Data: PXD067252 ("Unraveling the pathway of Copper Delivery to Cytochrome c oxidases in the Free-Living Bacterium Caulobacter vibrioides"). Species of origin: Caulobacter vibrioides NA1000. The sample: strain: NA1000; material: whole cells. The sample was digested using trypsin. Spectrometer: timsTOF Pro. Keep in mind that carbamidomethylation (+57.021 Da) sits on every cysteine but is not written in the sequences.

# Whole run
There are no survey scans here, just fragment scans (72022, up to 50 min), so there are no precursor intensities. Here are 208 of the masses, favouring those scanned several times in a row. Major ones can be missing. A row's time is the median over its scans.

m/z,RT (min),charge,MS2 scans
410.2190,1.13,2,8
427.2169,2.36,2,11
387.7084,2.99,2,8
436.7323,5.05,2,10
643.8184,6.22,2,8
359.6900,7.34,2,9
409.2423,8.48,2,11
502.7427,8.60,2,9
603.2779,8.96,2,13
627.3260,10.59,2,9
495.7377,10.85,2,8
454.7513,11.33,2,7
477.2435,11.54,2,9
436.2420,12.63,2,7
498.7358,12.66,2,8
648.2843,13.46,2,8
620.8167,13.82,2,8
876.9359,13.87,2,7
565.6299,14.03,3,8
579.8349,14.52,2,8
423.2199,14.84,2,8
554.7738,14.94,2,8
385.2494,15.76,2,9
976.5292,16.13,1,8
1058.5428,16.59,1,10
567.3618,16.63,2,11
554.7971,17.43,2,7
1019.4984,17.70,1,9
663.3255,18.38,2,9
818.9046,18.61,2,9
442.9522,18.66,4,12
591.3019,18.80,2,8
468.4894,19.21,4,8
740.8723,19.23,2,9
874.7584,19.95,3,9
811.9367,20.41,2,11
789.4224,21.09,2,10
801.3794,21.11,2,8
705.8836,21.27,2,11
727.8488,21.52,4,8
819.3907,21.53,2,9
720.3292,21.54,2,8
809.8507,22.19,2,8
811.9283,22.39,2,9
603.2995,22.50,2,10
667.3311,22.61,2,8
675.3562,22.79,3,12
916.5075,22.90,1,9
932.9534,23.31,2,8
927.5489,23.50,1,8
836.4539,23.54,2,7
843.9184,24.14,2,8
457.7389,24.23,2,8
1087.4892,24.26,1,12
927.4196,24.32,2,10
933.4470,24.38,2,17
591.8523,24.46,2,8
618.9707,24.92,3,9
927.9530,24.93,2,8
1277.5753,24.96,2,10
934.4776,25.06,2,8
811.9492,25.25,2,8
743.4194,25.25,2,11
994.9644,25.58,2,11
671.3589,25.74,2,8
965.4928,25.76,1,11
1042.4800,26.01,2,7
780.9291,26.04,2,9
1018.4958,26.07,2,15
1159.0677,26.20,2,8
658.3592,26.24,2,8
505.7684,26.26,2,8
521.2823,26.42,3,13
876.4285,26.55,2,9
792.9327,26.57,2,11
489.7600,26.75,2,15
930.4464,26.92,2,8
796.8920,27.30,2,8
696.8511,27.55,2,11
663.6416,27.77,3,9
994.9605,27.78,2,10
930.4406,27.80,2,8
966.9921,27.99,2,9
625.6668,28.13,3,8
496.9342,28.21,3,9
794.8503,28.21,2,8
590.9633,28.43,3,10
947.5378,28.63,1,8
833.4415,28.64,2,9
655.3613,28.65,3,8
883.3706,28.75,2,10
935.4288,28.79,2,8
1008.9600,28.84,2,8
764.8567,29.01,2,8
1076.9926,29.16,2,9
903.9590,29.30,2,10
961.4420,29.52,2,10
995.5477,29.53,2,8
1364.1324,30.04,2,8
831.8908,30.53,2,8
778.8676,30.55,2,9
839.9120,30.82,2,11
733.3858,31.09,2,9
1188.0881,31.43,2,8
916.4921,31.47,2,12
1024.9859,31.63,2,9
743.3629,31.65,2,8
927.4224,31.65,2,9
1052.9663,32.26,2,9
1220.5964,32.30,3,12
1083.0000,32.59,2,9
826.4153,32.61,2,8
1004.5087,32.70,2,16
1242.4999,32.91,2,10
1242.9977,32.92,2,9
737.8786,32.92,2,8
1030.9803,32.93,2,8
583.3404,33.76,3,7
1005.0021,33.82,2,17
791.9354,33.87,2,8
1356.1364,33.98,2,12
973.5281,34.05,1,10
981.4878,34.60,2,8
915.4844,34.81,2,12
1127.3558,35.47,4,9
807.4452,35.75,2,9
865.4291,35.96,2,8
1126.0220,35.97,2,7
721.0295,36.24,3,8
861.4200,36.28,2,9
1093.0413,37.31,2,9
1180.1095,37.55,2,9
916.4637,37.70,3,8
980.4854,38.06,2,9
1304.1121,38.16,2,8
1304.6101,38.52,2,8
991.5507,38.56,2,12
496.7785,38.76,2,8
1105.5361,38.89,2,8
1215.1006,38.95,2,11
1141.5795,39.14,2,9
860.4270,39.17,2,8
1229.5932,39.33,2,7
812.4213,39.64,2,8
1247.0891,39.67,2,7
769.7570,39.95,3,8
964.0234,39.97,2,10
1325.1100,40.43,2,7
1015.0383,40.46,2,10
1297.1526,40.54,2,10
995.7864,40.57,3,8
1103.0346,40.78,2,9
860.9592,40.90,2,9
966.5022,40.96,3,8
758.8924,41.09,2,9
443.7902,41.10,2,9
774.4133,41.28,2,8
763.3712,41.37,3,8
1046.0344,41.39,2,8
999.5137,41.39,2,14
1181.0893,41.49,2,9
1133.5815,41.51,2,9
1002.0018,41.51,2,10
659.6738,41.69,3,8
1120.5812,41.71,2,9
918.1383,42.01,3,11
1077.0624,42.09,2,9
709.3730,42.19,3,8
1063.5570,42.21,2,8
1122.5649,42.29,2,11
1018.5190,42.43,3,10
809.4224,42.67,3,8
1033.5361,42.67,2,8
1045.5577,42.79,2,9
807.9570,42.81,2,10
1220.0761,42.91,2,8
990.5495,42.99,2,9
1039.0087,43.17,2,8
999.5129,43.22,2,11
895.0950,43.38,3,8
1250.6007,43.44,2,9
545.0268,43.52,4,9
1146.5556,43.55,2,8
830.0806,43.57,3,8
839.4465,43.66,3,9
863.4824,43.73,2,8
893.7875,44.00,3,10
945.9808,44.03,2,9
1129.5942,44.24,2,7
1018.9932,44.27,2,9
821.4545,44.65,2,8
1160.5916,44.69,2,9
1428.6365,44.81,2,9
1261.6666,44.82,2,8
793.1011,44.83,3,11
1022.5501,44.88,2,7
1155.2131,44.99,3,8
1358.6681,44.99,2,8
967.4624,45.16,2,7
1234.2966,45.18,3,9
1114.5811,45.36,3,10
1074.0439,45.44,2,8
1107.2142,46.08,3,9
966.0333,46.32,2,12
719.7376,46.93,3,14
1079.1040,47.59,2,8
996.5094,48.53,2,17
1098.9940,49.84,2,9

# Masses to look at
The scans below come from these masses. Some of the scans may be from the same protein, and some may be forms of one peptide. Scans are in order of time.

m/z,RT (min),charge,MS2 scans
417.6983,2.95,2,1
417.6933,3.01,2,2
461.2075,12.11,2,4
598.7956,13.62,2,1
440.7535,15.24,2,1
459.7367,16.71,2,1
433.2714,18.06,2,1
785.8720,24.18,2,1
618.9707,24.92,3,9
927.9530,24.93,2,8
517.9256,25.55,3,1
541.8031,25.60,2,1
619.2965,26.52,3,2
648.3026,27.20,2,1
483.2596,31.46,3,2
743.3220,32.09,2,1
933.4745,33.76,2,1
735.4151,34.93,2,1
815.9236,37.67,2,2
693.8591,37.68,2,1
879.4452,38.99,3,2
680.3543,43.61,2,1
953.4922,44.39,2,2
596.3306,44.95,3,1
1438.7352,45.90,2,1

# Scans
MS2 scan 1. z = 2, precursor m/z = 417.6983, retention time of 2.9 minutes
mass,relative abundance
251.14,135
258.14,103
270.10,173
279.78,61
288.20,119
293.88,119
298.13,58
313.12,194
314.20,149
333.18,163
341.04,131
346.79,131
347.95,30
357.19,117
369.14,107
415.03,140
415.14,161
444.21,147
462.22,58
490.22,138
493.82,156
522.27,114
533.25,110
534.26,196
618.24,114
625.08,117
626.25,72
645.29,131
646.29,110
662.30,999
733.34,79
Candidate: TAEAEGEK
Match confidence: fairly high
What each peak is: 333.18 y3; 462.22 y4; 533.25 y5; 662.30 y6; 733.34 y7; 258.14 y2-H2O; 444.21 y4-H2O

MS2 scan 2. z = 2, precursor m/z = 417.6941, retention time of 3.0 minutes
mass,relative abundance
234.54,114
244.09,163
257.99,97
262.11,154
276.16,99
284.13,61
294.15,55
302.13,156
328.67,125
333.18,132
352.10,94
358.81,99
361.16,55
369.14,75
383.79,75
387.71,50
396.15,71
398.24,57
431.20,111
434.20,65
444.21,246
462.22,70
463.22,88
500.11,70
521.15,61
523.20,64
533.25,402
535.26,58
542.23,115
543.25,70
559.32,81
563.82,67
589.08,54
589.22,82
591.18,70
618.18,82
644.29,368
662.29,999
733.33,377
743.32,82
The same precursor as scan 1 and at about the same time. Recurring here: that scan's y3, y4, y5, y6 and y7.
Candidate: TAEAEGEK
Match confidence: high
What each peak is: 276.16 y2; 333.18 y3; 462.22 y4; 533.25 y5; 662.29 y6; 733.33 y7; 302.13 b3; 444.21 y4-H2O; 644.29 y6-H2O; 284.13 b3-H2O

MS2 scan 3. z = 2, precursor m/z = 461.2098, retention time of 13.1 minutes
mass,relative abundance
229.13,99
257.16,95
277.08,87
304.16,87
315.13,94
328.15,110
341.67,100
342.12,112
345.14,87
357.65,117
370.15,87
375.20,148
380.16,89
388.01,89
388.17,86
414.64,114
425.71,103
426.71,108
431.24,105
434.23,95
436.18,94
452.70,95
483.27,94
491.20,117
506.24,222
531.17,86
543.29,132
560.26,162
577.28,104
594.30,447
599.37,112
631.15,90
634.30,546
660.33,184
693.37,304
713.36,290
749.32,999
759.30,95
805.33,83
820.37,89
Candidate: TADGAMAER
Match confidence: high
What each peak is: 304.16 y2; 375.20 y3; 506.24 y4; 577.28 y5; 634.30 y6; 749.32 y7; 820.37 y8; 345.14 b4; 560.26 y5-NH3

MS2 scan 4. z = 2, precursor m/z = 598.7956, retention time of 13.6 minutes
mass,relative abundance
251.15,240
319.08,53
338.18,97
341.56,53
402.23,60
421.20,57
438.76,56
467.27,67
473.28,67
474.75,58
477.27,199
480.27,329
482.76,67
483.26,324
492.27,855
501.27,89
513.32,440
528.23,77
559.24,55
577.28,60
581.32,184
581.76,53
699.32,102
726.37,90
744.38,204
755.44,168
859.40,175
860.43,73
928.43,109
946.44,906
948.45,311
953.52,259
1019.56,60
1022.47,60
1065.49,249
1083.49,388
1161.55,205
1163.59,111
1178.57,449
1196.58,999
Candidate: LHSDYTPAHR
Match confidence: high
What each peak is: 480.27 y4; 581.32 y5; 744.38 y6; 859.40 y7; 946.44 y8; 1083.49 y9; 251.15 b2; 338.18 b3; 1022.47 b9; 726.37 y6-H2O; 421.20 y7-H2O 2+; 928.43 y8-H2O; 1065.49 y9-H2O; 699.32 b6-H2O; 1196.58 prec

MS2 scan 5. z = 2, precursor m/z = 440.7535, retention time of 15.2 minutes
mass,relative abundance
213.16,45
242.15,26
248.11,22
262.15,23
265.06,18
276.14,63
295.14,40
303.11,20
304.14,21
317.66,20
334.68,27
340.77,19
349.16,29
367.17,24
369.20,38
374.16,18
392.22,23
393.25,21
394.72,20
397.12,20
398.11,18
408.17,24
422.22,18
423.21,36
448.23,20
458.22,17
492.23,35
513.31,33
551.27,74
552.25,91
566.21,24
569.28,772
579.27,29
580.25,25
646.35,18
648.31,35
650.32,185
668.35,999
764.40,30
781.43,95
Candidate: VLVEAGHR
Match confidence: high
What each peak is: 369.20 y3; 569.28 y5; 668.35 y6; 334.68 y6 2+; 781.43 y7; 213.16 b2; 422.22 y4-H2O; 423.21 y4-NH3; 551.27 y5-H2O; 552.25 y5-NH3; 276.14 y5-H2O 2+; 764.40 y7-NH3

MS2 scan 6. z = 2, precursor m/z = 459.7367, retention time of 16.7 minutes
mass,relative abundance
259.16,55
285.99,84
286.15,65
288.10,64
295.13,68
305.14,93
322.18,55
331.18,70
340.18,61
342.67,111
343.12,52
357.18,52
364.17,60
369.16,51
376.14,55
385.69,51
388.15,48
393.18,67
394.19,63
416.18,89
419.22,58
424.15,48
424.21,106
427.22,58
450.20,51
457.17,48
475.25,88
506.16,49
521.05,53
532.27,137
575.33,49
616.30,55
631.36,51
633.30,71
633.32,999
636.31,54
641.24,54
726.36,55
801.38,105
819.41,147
Candidate: VWTGEQAK
Match confidence: high
What each peak is: 475.25 y4; 532.27 y5; 633.32 y6; 819.41 y7; 286.15 b2; 801.38 y7-H2O; 416.18 internal TGEQ

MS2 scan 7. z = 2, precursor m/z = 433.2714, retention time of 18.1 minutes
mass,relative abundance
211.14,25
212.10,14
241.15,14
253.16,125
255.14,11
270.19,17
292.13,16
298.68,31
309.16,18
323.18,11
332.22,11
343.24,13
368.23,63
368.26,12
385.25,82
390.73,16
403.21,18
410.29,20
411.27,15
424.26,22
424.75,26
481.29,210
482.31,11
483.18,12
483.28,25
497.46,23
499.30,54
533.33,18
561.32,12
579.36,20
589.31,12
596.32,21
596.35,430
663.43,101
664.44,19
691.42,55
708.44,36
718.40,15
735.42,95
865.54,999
Candidate: LRPNPLR
Match confidence: high
What each peak is: 385.25 y3; 499.30 y4; 596.35 y5; 298.68 y5 2+; 270.19 b2; 481.29 b4; 241.15 b4 2+; 691.42 b6; 368.23 y3-NH3; 735.42 y6-NH3; 253.16 b2-NH3; 561.32 b5-NH3; 663.43 a6; 424.26 prec-H2O 2+; 424.75 prec-NH3 2+; 865.54 prec; 211.14 internal PL; 212.10 internal PN; 309.16 internal PNP

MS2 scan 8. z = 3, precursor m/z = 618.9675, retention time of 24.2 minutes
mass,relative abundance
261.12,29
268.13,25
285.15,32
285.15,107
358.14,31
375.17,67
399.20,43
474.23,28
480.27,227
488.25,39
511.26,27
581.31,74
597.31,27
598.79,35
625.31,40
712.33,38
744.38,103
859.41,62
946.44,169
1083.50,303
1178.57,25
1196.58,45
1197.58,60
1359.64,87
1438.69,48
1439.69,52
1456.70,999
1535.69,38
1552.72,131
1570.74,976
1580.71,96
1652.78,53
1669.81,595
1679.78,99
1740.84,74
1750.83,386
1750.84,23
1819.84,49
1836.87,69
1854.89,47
Compared with scan 4, this peptide measures about 658.30 Da heavier. Shared peaks include that scan's y4, y5, y6, y7, y8 and y9.
Candidate: NAVNPYLHSDYTPAHR
Match confidence: high
What each peak is: 480.27 y4; 581.31 y5; 744.38 y6; 859.41 y7; 946.44 y8; 1083.50 y9; 1196.58 y10; 598.79 y10 2+; 1359.64 y11; 1456.70 y12; 1570.74 y13; 1669.81 y14; 1740.84 y15; 285.15 b3; 399.20 b4; 1178.57 y10-H2O; 1438.69 y12-H2O; 1552.72 y13-H2O; 1652.78 y14-NH3; 268.13 b3-NH3; 1854.89 prec; 261.12 internal PY; 375.17 internal NPY; 474.23 internal VNPY; 488.25 internal NPYL; 511.26 internal PYLH; 1197.58 y10 isotope; 1439.69 y12-H2O isotope

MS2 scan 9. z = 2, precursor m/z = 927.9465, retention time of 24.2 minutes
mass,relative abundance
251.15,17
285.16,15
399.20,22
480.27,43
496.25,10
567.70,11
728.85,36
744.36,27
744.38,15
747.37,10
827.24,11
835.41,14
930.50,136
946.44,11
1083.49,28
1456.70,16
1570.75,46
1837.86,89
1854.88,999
Same neutral mass as scan 8, in a different charge state and at about the same time. Shared peaks include scan 8's b3, b4, y4, y6, y8, y9, y12 and y13.
Candidate: NAVNPYLHSDYTPAHR
Match confidence: high
What each peak is: 480.27 y4; 744.38 y6; 946.44 y8; 1083.49 y9; 1456.70 y12; 728.85 y12 2+; 1570.75 y13; 835.41 y14 2+; 285.16 b3; 399.20 b4; 496.25 b5; 1854.88 prec

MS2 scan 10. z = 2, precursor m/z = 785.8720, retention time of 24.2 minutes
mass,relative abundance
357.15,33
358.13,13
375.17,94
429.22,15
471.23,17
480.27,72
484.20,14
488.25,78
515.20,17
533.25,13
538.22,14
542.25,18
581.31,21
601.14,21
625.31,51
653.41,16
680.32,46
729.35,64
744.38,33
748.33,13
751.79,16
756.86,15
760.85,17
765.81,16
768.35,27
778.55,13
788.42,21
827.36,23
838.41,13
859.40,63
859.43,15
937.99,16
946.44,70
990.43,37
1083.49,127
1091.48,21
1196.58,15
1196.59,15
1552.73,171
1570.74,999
Relative to scan 9, this peptide measures about 284.15 Da lighter. Recurring here: that scan's y4, y6, y8 and y9.
Candidate: NPYLHSDYTPAHR
Match confidence: high
What each peak is: 480.27 y4; 581.31 y5; 744.38 y6; 859.40 y7; 946.44 y8; 1083.49 y9; 542.25 y9 2+; 1196.58 y10; 680.32 y11 2+; 375.17 b3; 488.25 b4; 625.31 b5; 827.36 b7; 990.43 b8; 1091.48 b9; 533.25 y9-H2O 2+; 357.15 b3-H2O; 471.23 b4-NH3; 1570.74 prec

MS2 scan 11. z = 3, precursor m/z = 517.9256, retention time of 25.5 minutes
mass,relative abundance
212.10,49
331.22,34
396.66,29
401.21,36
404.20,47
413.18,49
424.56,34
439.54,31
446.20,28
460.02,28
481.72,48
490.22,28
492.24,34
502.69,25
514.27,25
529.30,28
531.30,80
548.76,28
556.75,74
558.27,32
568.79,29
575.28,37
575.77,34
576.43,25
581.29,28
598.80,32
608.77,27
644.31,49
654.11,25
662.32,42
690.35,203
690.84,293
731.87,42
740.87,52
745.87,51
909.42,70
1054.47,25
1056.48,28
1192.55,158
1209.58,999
Candidate: ATGLPWEHEAERR
Match confidence: high
What each peak is: 331.22 y2; 531.30 y4; 556.75 y8 2+; 1209.58 y9; 690.35 y11 2+; 740.87 y12 2+; 514.27 y4-NH3; 909.42 y7-NH3; 1192.55 y9-NH3; 731.87 y12-H2O 2+; 212.10 b3-H2O; 413.18 internal PWE; 690.84 y11 2+ isotope

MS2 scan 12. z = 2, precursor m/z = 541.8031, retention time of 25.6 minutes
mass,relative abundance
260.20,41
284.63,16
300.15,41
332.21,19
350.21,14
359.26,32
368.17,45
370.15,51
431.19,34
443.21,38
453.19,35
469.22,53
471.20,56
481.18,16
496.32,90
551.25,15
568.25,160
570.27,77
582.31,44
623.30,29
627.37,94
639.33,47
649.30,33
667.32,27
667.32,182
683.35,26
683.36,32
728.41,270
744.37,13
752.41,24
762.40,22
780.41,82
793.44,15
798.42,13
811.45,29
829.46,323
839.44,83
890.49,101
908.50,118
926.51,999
Candidate: GVPTTMHVLK
Match confidence: high
What each peak is: 260.20 y2; 359.26 y3; 496.32 y4; 627.37 y5; 728.41 y6; 829.46 y7; 926.51 y8; 811.45 y7-H2O; 908.50 y8-H2O; 300.15 internal PTT; 368.17 internal MHV; 370.15 internal TMH; 431.19 internal PTTM; 469.22 internal TMHV; 471.20 internal TTMH; 568.25 internal PTTMH; 667.32 internal PTTMHV

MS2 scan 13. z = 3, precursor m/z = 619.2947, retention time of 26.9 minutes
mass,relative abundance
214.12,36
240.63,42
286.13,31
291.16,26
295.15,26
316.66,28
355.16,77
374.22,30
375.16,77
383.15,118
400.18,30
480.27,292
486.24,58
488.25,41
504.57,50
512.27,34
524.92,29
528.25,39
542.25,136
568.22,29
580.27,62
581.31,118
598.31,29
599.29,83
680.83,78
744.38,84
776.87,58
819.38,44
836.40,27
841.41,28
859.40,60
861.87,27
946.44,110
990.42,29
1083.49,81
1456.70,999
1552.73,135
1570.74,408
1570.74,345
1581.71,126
Relative to scan 8, this peptide measures about 0.98 Da heavier. Shared peaks include that scan's y4, y5, y6, y7, y8, y9 and y12. Moved by the same mass: that scan's b4 to 400.18.
Candidate: NAVN(deam)PYLHSDYTPAHR
Match confidence: low
Not ruled out: N(deam)AVNPYLHSDYTPAHR, very low
The fragments leave the site open.
What each peak is for the leading candidate: 480.27 y4; 240.63 y4 2+; 581.31 y5; 291.16 y5 2+; 744.38 y6; 859.40 y7; 946.44 y8; 1083.49 y9; 542.25 y9 2+; 1456.70 y12; 400.18 b4; 295.15 y2-NH3; 383.15 b4-NH3

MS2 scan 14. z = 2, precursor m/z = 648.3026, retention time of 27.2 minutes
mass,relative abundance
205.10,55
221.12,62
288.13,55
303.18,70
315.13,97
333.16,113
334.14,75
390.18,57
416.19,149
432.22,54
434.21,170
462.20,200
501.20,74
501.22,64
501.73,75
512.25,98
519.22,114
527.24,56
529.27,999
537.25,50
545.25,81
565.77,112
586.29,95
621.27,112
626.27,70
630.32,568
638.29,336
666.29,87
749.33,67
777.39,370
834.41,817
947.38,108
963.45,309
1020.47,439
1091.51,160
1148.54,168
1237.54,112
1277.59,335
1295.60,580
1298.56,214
Candidate: FGAGEGFTPEQR
Match confidence: high
What each peak is: 303.18 y2; 432.22 y3; 529.27 y4; 630.32 y5; 777.39 y6; 834.41 y7; 963.45 y8; 1020.47 y9; 1091.51 y10; 1148.54 y11; 205.10 b2; 333.16 b4; 462.20 b5; 519.22 b6; 666.29 b7; 512.25 y4-NH3; 501.73 y9-H2O 2+; 537.25 y10-H2O 2+; 565.77 y11-H2O 2+; 501.20 b6-H2O; 749.33 b8-H2O; 434.21 a5; 638.29 a7; 1295.60 prec; 315.13 internal GAGE; 334.14 internal EGF

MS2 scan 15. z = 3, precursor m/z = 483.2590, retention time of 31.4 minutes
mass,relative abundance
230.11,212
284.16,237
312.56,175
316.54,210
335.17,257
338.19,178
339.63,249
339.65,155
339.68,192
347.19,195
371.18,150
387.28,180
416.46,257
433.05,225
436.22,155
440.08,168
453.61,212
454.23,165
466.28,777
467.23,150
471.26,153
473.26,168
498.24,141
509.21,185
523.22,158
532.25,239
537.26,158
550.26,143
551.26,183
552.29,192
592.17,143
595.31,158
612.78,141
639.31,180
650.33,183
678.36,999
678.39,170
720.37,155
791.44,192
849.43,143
Candidate: LQQTWLPDYRK
Match confidence: fairly high
What each peak is: 466.28 y3; 678.36 y5; 339.68 y5 2+; 791.44 y6; 471.26 b4; 454.23 b4-NH3; 532.25 internal PDYR

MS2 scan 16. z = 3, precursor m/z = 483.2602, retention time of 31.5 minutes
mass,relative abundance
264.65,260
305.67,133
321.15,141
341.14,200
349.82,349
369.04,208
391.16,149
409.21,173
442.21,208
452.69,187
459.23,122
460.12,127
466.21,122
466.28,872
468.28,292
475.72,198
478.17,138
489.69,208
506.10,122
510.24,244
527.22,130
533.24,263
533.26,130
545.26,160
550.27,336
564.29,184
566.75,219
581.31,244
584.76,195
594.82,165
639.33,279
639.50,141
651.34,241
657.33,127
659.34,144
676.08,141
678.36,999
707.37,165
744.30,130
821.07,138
Candidate: LQQTWLPDYRK
Match confidence: high
What each peak is: 466.28 y3; 581.31 y4; 678.36 y5; 657.33 b5; 651.34 b10 2+; 564.29 y4-NH3; 594.82 y9-H2O 2+; 659.34 y10-NH3 2+; 639.33 b5-H2O

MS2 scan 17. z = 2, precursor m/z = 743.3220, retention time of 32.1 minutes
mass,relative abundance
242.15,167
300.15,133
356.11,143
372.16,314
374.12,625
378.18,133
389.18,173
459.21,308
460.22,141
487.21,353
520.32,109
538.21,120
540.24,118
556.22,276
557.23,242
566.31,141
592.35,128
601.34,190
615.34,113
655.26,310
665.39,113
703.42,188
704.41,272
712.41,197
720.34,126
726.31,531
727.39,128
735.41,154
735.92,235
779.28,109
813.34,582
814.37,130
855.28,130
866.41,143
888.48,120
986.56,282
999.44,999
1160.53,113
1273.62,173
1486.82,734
Candidate: (ac)-TDDISVSADYSDR
Match confidence: high
What each peak is: 540.24 y4; 655.26 y5; 726.31 y6; 813.34 y7; 999.44 y9; 374.12 b3; 487.21 b4; 356.11 b3-H2O; 556.22 b5-H2O; 459.21 a4

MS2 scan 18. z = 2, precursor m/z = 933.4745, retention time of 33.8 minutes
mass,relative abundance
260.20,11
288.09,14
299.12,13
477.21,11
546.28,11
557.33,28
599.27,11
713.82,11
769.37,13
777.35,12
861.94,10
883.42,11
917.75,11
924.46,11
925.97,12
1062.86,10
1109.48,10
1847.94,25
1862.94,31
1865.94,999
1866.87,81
Candidate: AEWNPEERPSIPAEIK
Match confidence: low
What each peak is: 260.20 y2; 557.33 y5; 1109.48 b9; 924.46 prec-H2O 2+; 1865.94 prec

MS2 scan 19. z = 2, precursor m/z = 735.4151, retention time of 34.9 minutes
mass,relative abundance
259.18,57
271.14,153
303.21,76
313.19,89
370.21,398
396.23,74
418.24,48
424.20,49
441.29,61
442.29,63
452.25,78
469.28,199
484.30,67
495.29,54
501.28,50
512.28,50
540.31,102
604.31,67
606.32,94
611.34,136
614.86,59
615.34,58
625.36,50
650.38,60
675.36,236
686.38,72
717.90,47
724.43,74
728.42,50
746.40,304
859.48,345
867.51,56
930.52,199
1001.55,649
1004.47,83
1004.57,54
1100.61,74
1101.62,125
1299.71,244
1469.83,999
Candidate: VAAQVAALAAWDRK
Match confidence: high
What each peak is: 303.21 y2; 418.24 y3; 675.36 y5; 746.40 y6; 859.48 y7; 930.52 y8; 1001.55 y9; 501.28 y9 2+; 1100.61 y10; 1299.71 y12; 370.21 b4; 469.28 b5; 540.31 b6; 611.34 b7; 724.43 b8; 606.32 y11-NH3 2+; 452.25 b5-NH3; 441.29 a5; 1469.83 prec; 271.14 internal AAQ

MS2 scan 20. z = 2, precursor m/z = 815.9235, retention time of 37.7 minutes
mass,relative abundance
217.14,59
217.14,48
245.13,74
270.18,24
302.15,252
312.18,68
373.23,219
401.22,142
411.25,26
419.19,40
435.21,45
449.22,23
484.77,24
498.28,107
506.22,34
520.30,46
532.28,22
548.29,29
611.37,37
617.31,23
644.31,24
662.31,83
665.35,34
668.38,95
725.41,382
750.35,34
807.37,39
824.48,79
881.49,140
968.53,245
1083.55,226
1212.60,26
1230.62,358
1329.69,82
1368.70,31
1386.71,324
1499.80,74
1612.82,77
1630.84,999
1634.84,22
Candidate: MIGVFDSGVGGLSVHR
Match confidence: high
What each peak is: 312.18 y2; 411.25 y3; 498.28 y4; 611.37 y5; 668.38 y6; 725.41 y7; 824.48 y8; 881.49 y9; 968.53 y10; 484.77 y10 2+; 1083.55 y11; 1230.62 y12; 1329.69 y13; 665.35 y13 2+; 1386.71 y14; 1499.80 y15; 245.13 b2; 302.15 b3; 401.22 b4; 548.29 b5; 750.35 b7; 807.37 b8; 1212.60 y12-H2O; 1368.70 y14-H2O; 217.14 a2; 373.23 a4; 520.30 a5; 1630.84 prec; 270.18 internal IGV; 419.19 internal GVFD

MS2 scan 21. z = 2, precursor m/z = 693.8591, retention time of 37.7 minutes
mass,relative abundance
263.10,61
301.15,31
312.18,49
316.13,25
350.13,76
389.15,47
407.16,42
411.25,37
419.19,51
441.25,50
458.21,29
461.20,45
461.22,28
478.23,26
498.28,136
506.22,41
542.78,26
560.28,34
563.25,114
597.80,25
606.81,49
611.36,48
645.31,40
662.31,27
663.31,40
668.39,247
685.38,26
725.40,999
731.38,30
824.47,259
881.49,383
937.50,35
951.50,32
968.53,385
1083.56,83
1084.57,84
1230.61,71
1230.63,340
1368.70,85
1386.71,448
Relative to scan 20, the neutral mass is about 244.13 Da lighter. Recurring here: scan 20's y5, y6, y7, y8, y9, y10, y11 and y12. Shifted by that mass: that scan's b7 to 506.22 (b5 here), b8 to 563.25 (b6 here).
Candidate: GVFDSGVGGLSVHR
Match confidence: high
What each peak is: 312.18 y2; 411.25 y3; 498.28 y4; 611.36 y5; 668.39 y6; 725.40 y7; 824.47 y8; 881.49 y9; 441.25 y9 2+; 968.53 y10; 1083.56 y11; 1230.63 y12; 419.19 b4; 506.22 b5; 563.25 b6; 662.31 b7; 606.81 b13 2+; 951.50 y10-NH3; 597.80 b13-H2O 2+; 478.23 a5; 1386.71 prec; 263.10 internal FD; 350.13 internal FDS; 407.16 internal FDSG; 1084.57 y11 isotope

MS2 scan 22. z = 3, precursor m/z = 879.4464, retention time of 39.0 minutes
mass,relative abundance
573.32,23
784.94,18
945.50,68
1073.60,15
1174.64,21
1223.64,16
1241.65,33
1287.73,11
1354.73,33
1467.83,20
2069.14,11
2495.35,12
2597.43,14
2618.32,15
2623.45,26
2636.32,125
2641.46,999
Candidate: GDLHIDMHHTVEDTGIVLGQAIHK
Match confidence: low
What each peak is: 1223.64 y22-H2O 2+; 2636.32 prec

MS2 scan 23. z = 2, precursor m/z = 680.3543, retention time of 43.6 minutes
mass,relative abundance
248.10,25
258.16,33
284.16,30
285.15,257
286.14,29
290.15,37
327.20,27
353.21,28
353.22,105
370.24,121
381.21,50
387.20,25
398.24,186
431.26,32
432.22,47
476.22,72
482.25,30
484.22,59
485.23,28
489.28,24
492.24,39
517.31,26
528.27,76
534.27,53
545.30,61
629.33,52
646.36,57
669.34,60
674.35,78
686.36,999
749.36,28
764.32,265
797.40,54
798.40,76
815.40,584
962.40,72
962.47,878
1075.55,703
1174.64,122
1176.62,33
Candidate: no reliable match

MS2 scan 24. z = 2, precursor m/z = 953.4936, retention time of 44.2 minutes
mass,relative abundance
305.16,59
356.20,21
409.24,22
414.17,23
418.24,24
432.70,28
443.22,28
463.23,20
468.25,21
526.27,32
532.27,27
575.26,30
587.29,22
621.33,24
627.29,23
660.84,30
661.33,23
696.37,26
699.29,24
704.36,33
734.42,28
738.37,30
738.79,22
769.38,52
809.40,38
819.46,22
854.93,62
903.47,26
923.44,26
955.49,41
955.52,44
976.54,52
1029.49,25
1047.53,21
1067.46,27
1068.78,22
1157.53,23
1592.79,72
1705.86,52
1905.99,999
Candidate: VVLGCTHYEIIADIFR
Match confidence: fairly high
What each peak is: 621.33 y5; 734.42 y6; 976.54 y8; 769.38 y12 2+; 305.16 y2-NH3; 418.24 y3-NH3; 1905.99 prec

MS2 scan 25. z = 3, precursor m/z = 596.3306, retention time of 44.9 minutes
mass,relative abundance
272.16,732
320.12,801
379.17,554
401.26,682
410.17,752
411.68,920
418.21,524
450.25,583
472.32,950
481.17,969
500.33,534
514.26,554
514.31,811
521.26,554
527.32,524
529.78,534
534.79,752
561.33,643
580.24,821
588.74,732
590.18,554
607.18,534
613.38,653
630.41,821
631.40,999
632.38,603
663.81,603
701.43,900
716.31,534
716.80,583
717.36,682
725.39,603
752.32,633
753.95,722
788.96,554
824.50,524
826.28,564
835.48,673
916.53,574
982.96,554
Candidate: GASLVVLACNTASAIALR
Match confidence: low
What each peak is: 472.32 y4; 701.43 y7; 916.53 y9; 527.32 b6; 613.38 y6-NH3; 450.25 y9-NH3 2+; 529.78 y10-H2O 2+

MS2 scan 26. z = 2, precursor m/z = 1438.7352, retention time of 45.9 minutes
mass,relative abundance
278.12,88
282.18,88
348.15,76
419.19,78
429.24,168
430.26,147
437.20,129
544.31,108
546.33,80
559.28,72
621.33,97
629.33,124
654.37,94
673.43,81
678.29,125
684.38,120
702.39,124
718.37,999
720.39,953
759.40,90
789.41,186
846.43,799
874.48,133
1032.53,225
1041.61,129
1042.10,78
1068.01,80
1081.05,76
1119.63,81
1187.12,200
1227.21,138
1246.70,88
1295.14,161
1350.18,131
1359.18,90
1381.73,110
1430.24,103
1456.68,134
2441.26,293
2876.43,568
Candidate: VFLTTGTPGPQNGLVQSFWGAPLAFEAA
Match confidence: fairly high
What each peak is: 437.20 y4; 621.33 y6; 718.37 y7; 789.41 y8; 846.43 y9; 1032.53 y10; 720.39 b7; 874.48 b9; 419.19 y4-H2O; 544.31 b5-H2O; 702.39 b7-H2O; 1430.24 prec-NH3 2+; 282.18 internal APL; 629.33 internal PLAFEA

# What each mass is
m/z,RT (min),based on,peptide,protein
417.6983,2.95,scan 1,TAEAEGEK,Chitooligosaccharide deacetylase (A0A0H3C7H9)
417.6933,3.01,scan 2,TAEAEGEK,Chitooligosaccharide deacetylase (A0A0H3C7H9)
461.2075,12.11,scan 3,TADGAMAER,Chitooligosaccharide deacetylase (A0A0H3C7H9)
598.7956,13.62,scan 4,LHSDYTPAHR,sppA
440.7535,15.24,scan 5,VLVEAGHR,McrA-family restriction endonuclease (A0A0H3C953)
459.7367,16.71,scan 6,VWTGEQAK,sppA
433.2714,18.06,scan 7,LRPNPLR,Nucleotidyltransferase family protein (A0A0H3CBB4)
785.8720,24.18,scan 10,NPYLHSDYTPAHR,sppA
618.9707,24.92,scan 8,NAVNPYLHSDYTPAHR,sppA
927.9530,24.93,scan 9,NAVNPYLHSDYTPAHR,sppA
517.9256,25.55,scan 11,ATGLPWEHEAERR,murI
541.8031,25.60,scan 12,GVPTTMHVLK,Nucleotidyltransferase family protein (A0A0H3CBB4)
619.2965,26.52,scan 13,NAVN(deam)PYLHSDYTPAHR (site uncertain),sppA
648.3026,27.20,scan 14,FGAGEGFTPEQR,sppA
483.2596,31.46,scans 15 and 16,LQQTWLPDYRK,murI
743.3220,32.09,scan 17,(ac)-TDDISVSADYSDR,DUF4112 domain-containing protein (A0A0H3CAI2)
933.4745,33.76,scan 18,AEWNPEERPSIPAEIK (uncertain),"McrA-family restriction endonuclease (A0A0H3C953), if the peptide is right"
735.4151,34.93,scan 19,VAAQVAALAAWDRK,Chitooligosaccharide deacetylase (A0A0H3C7H9)
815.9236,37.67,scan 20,MIGVFDSGVGGLSVHR,murI
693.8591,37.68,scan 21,GVFDSGVGGLSVHR,murI
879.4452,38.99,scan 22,GDLHIDMHHTVEDTGIVLGQAIHK (uncertain),"hisB, if the peptide is right"
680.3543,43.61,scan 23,no label,-
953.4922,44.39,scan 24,VVLGCTHYEIIADIFR,murI
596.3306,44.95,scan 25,GASLVVLACNTASAIALR (uncertain),"murI, if the peptide is right"
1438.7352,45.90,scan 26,VFLTTGTPGPQNGLVQSFWGAPLAFEAA,murI

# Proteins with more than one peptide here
- Scans 1, 2, 3 and 19: 3 peptides of Chitooligosaccharide deacetylase (CCNA_01180, A0A0H3C7H9). These scans cover residues 83-90, 306-314 and 523-536 of its 725 residues.
- Scans 4, 6, 8, 9, 10, 13 and 14: 5 peptides of Signal peptide peptidase A (sppA, A0A0H3C8B4). These scans cover residues 190-205, 442-453 and 490-497 of its 594 residues.
- Scans 7 and 12: 2 peptides of Nucleotidyltransferase family protein (CCNA_03330, A0A0H3CBB4). These scans cover residues 15-24 and 163-169 of its 194 residues.
- Scans 11, 15, 16, 20, 21, 24 and 26: 6 peptides of Glutamate racemase (murI, A0A0H3CCL4). These scans cover residues 1-16, 80-90, 109-121, 201-216 and 255-282 of its 282 residues. Scan 25 may belong here too.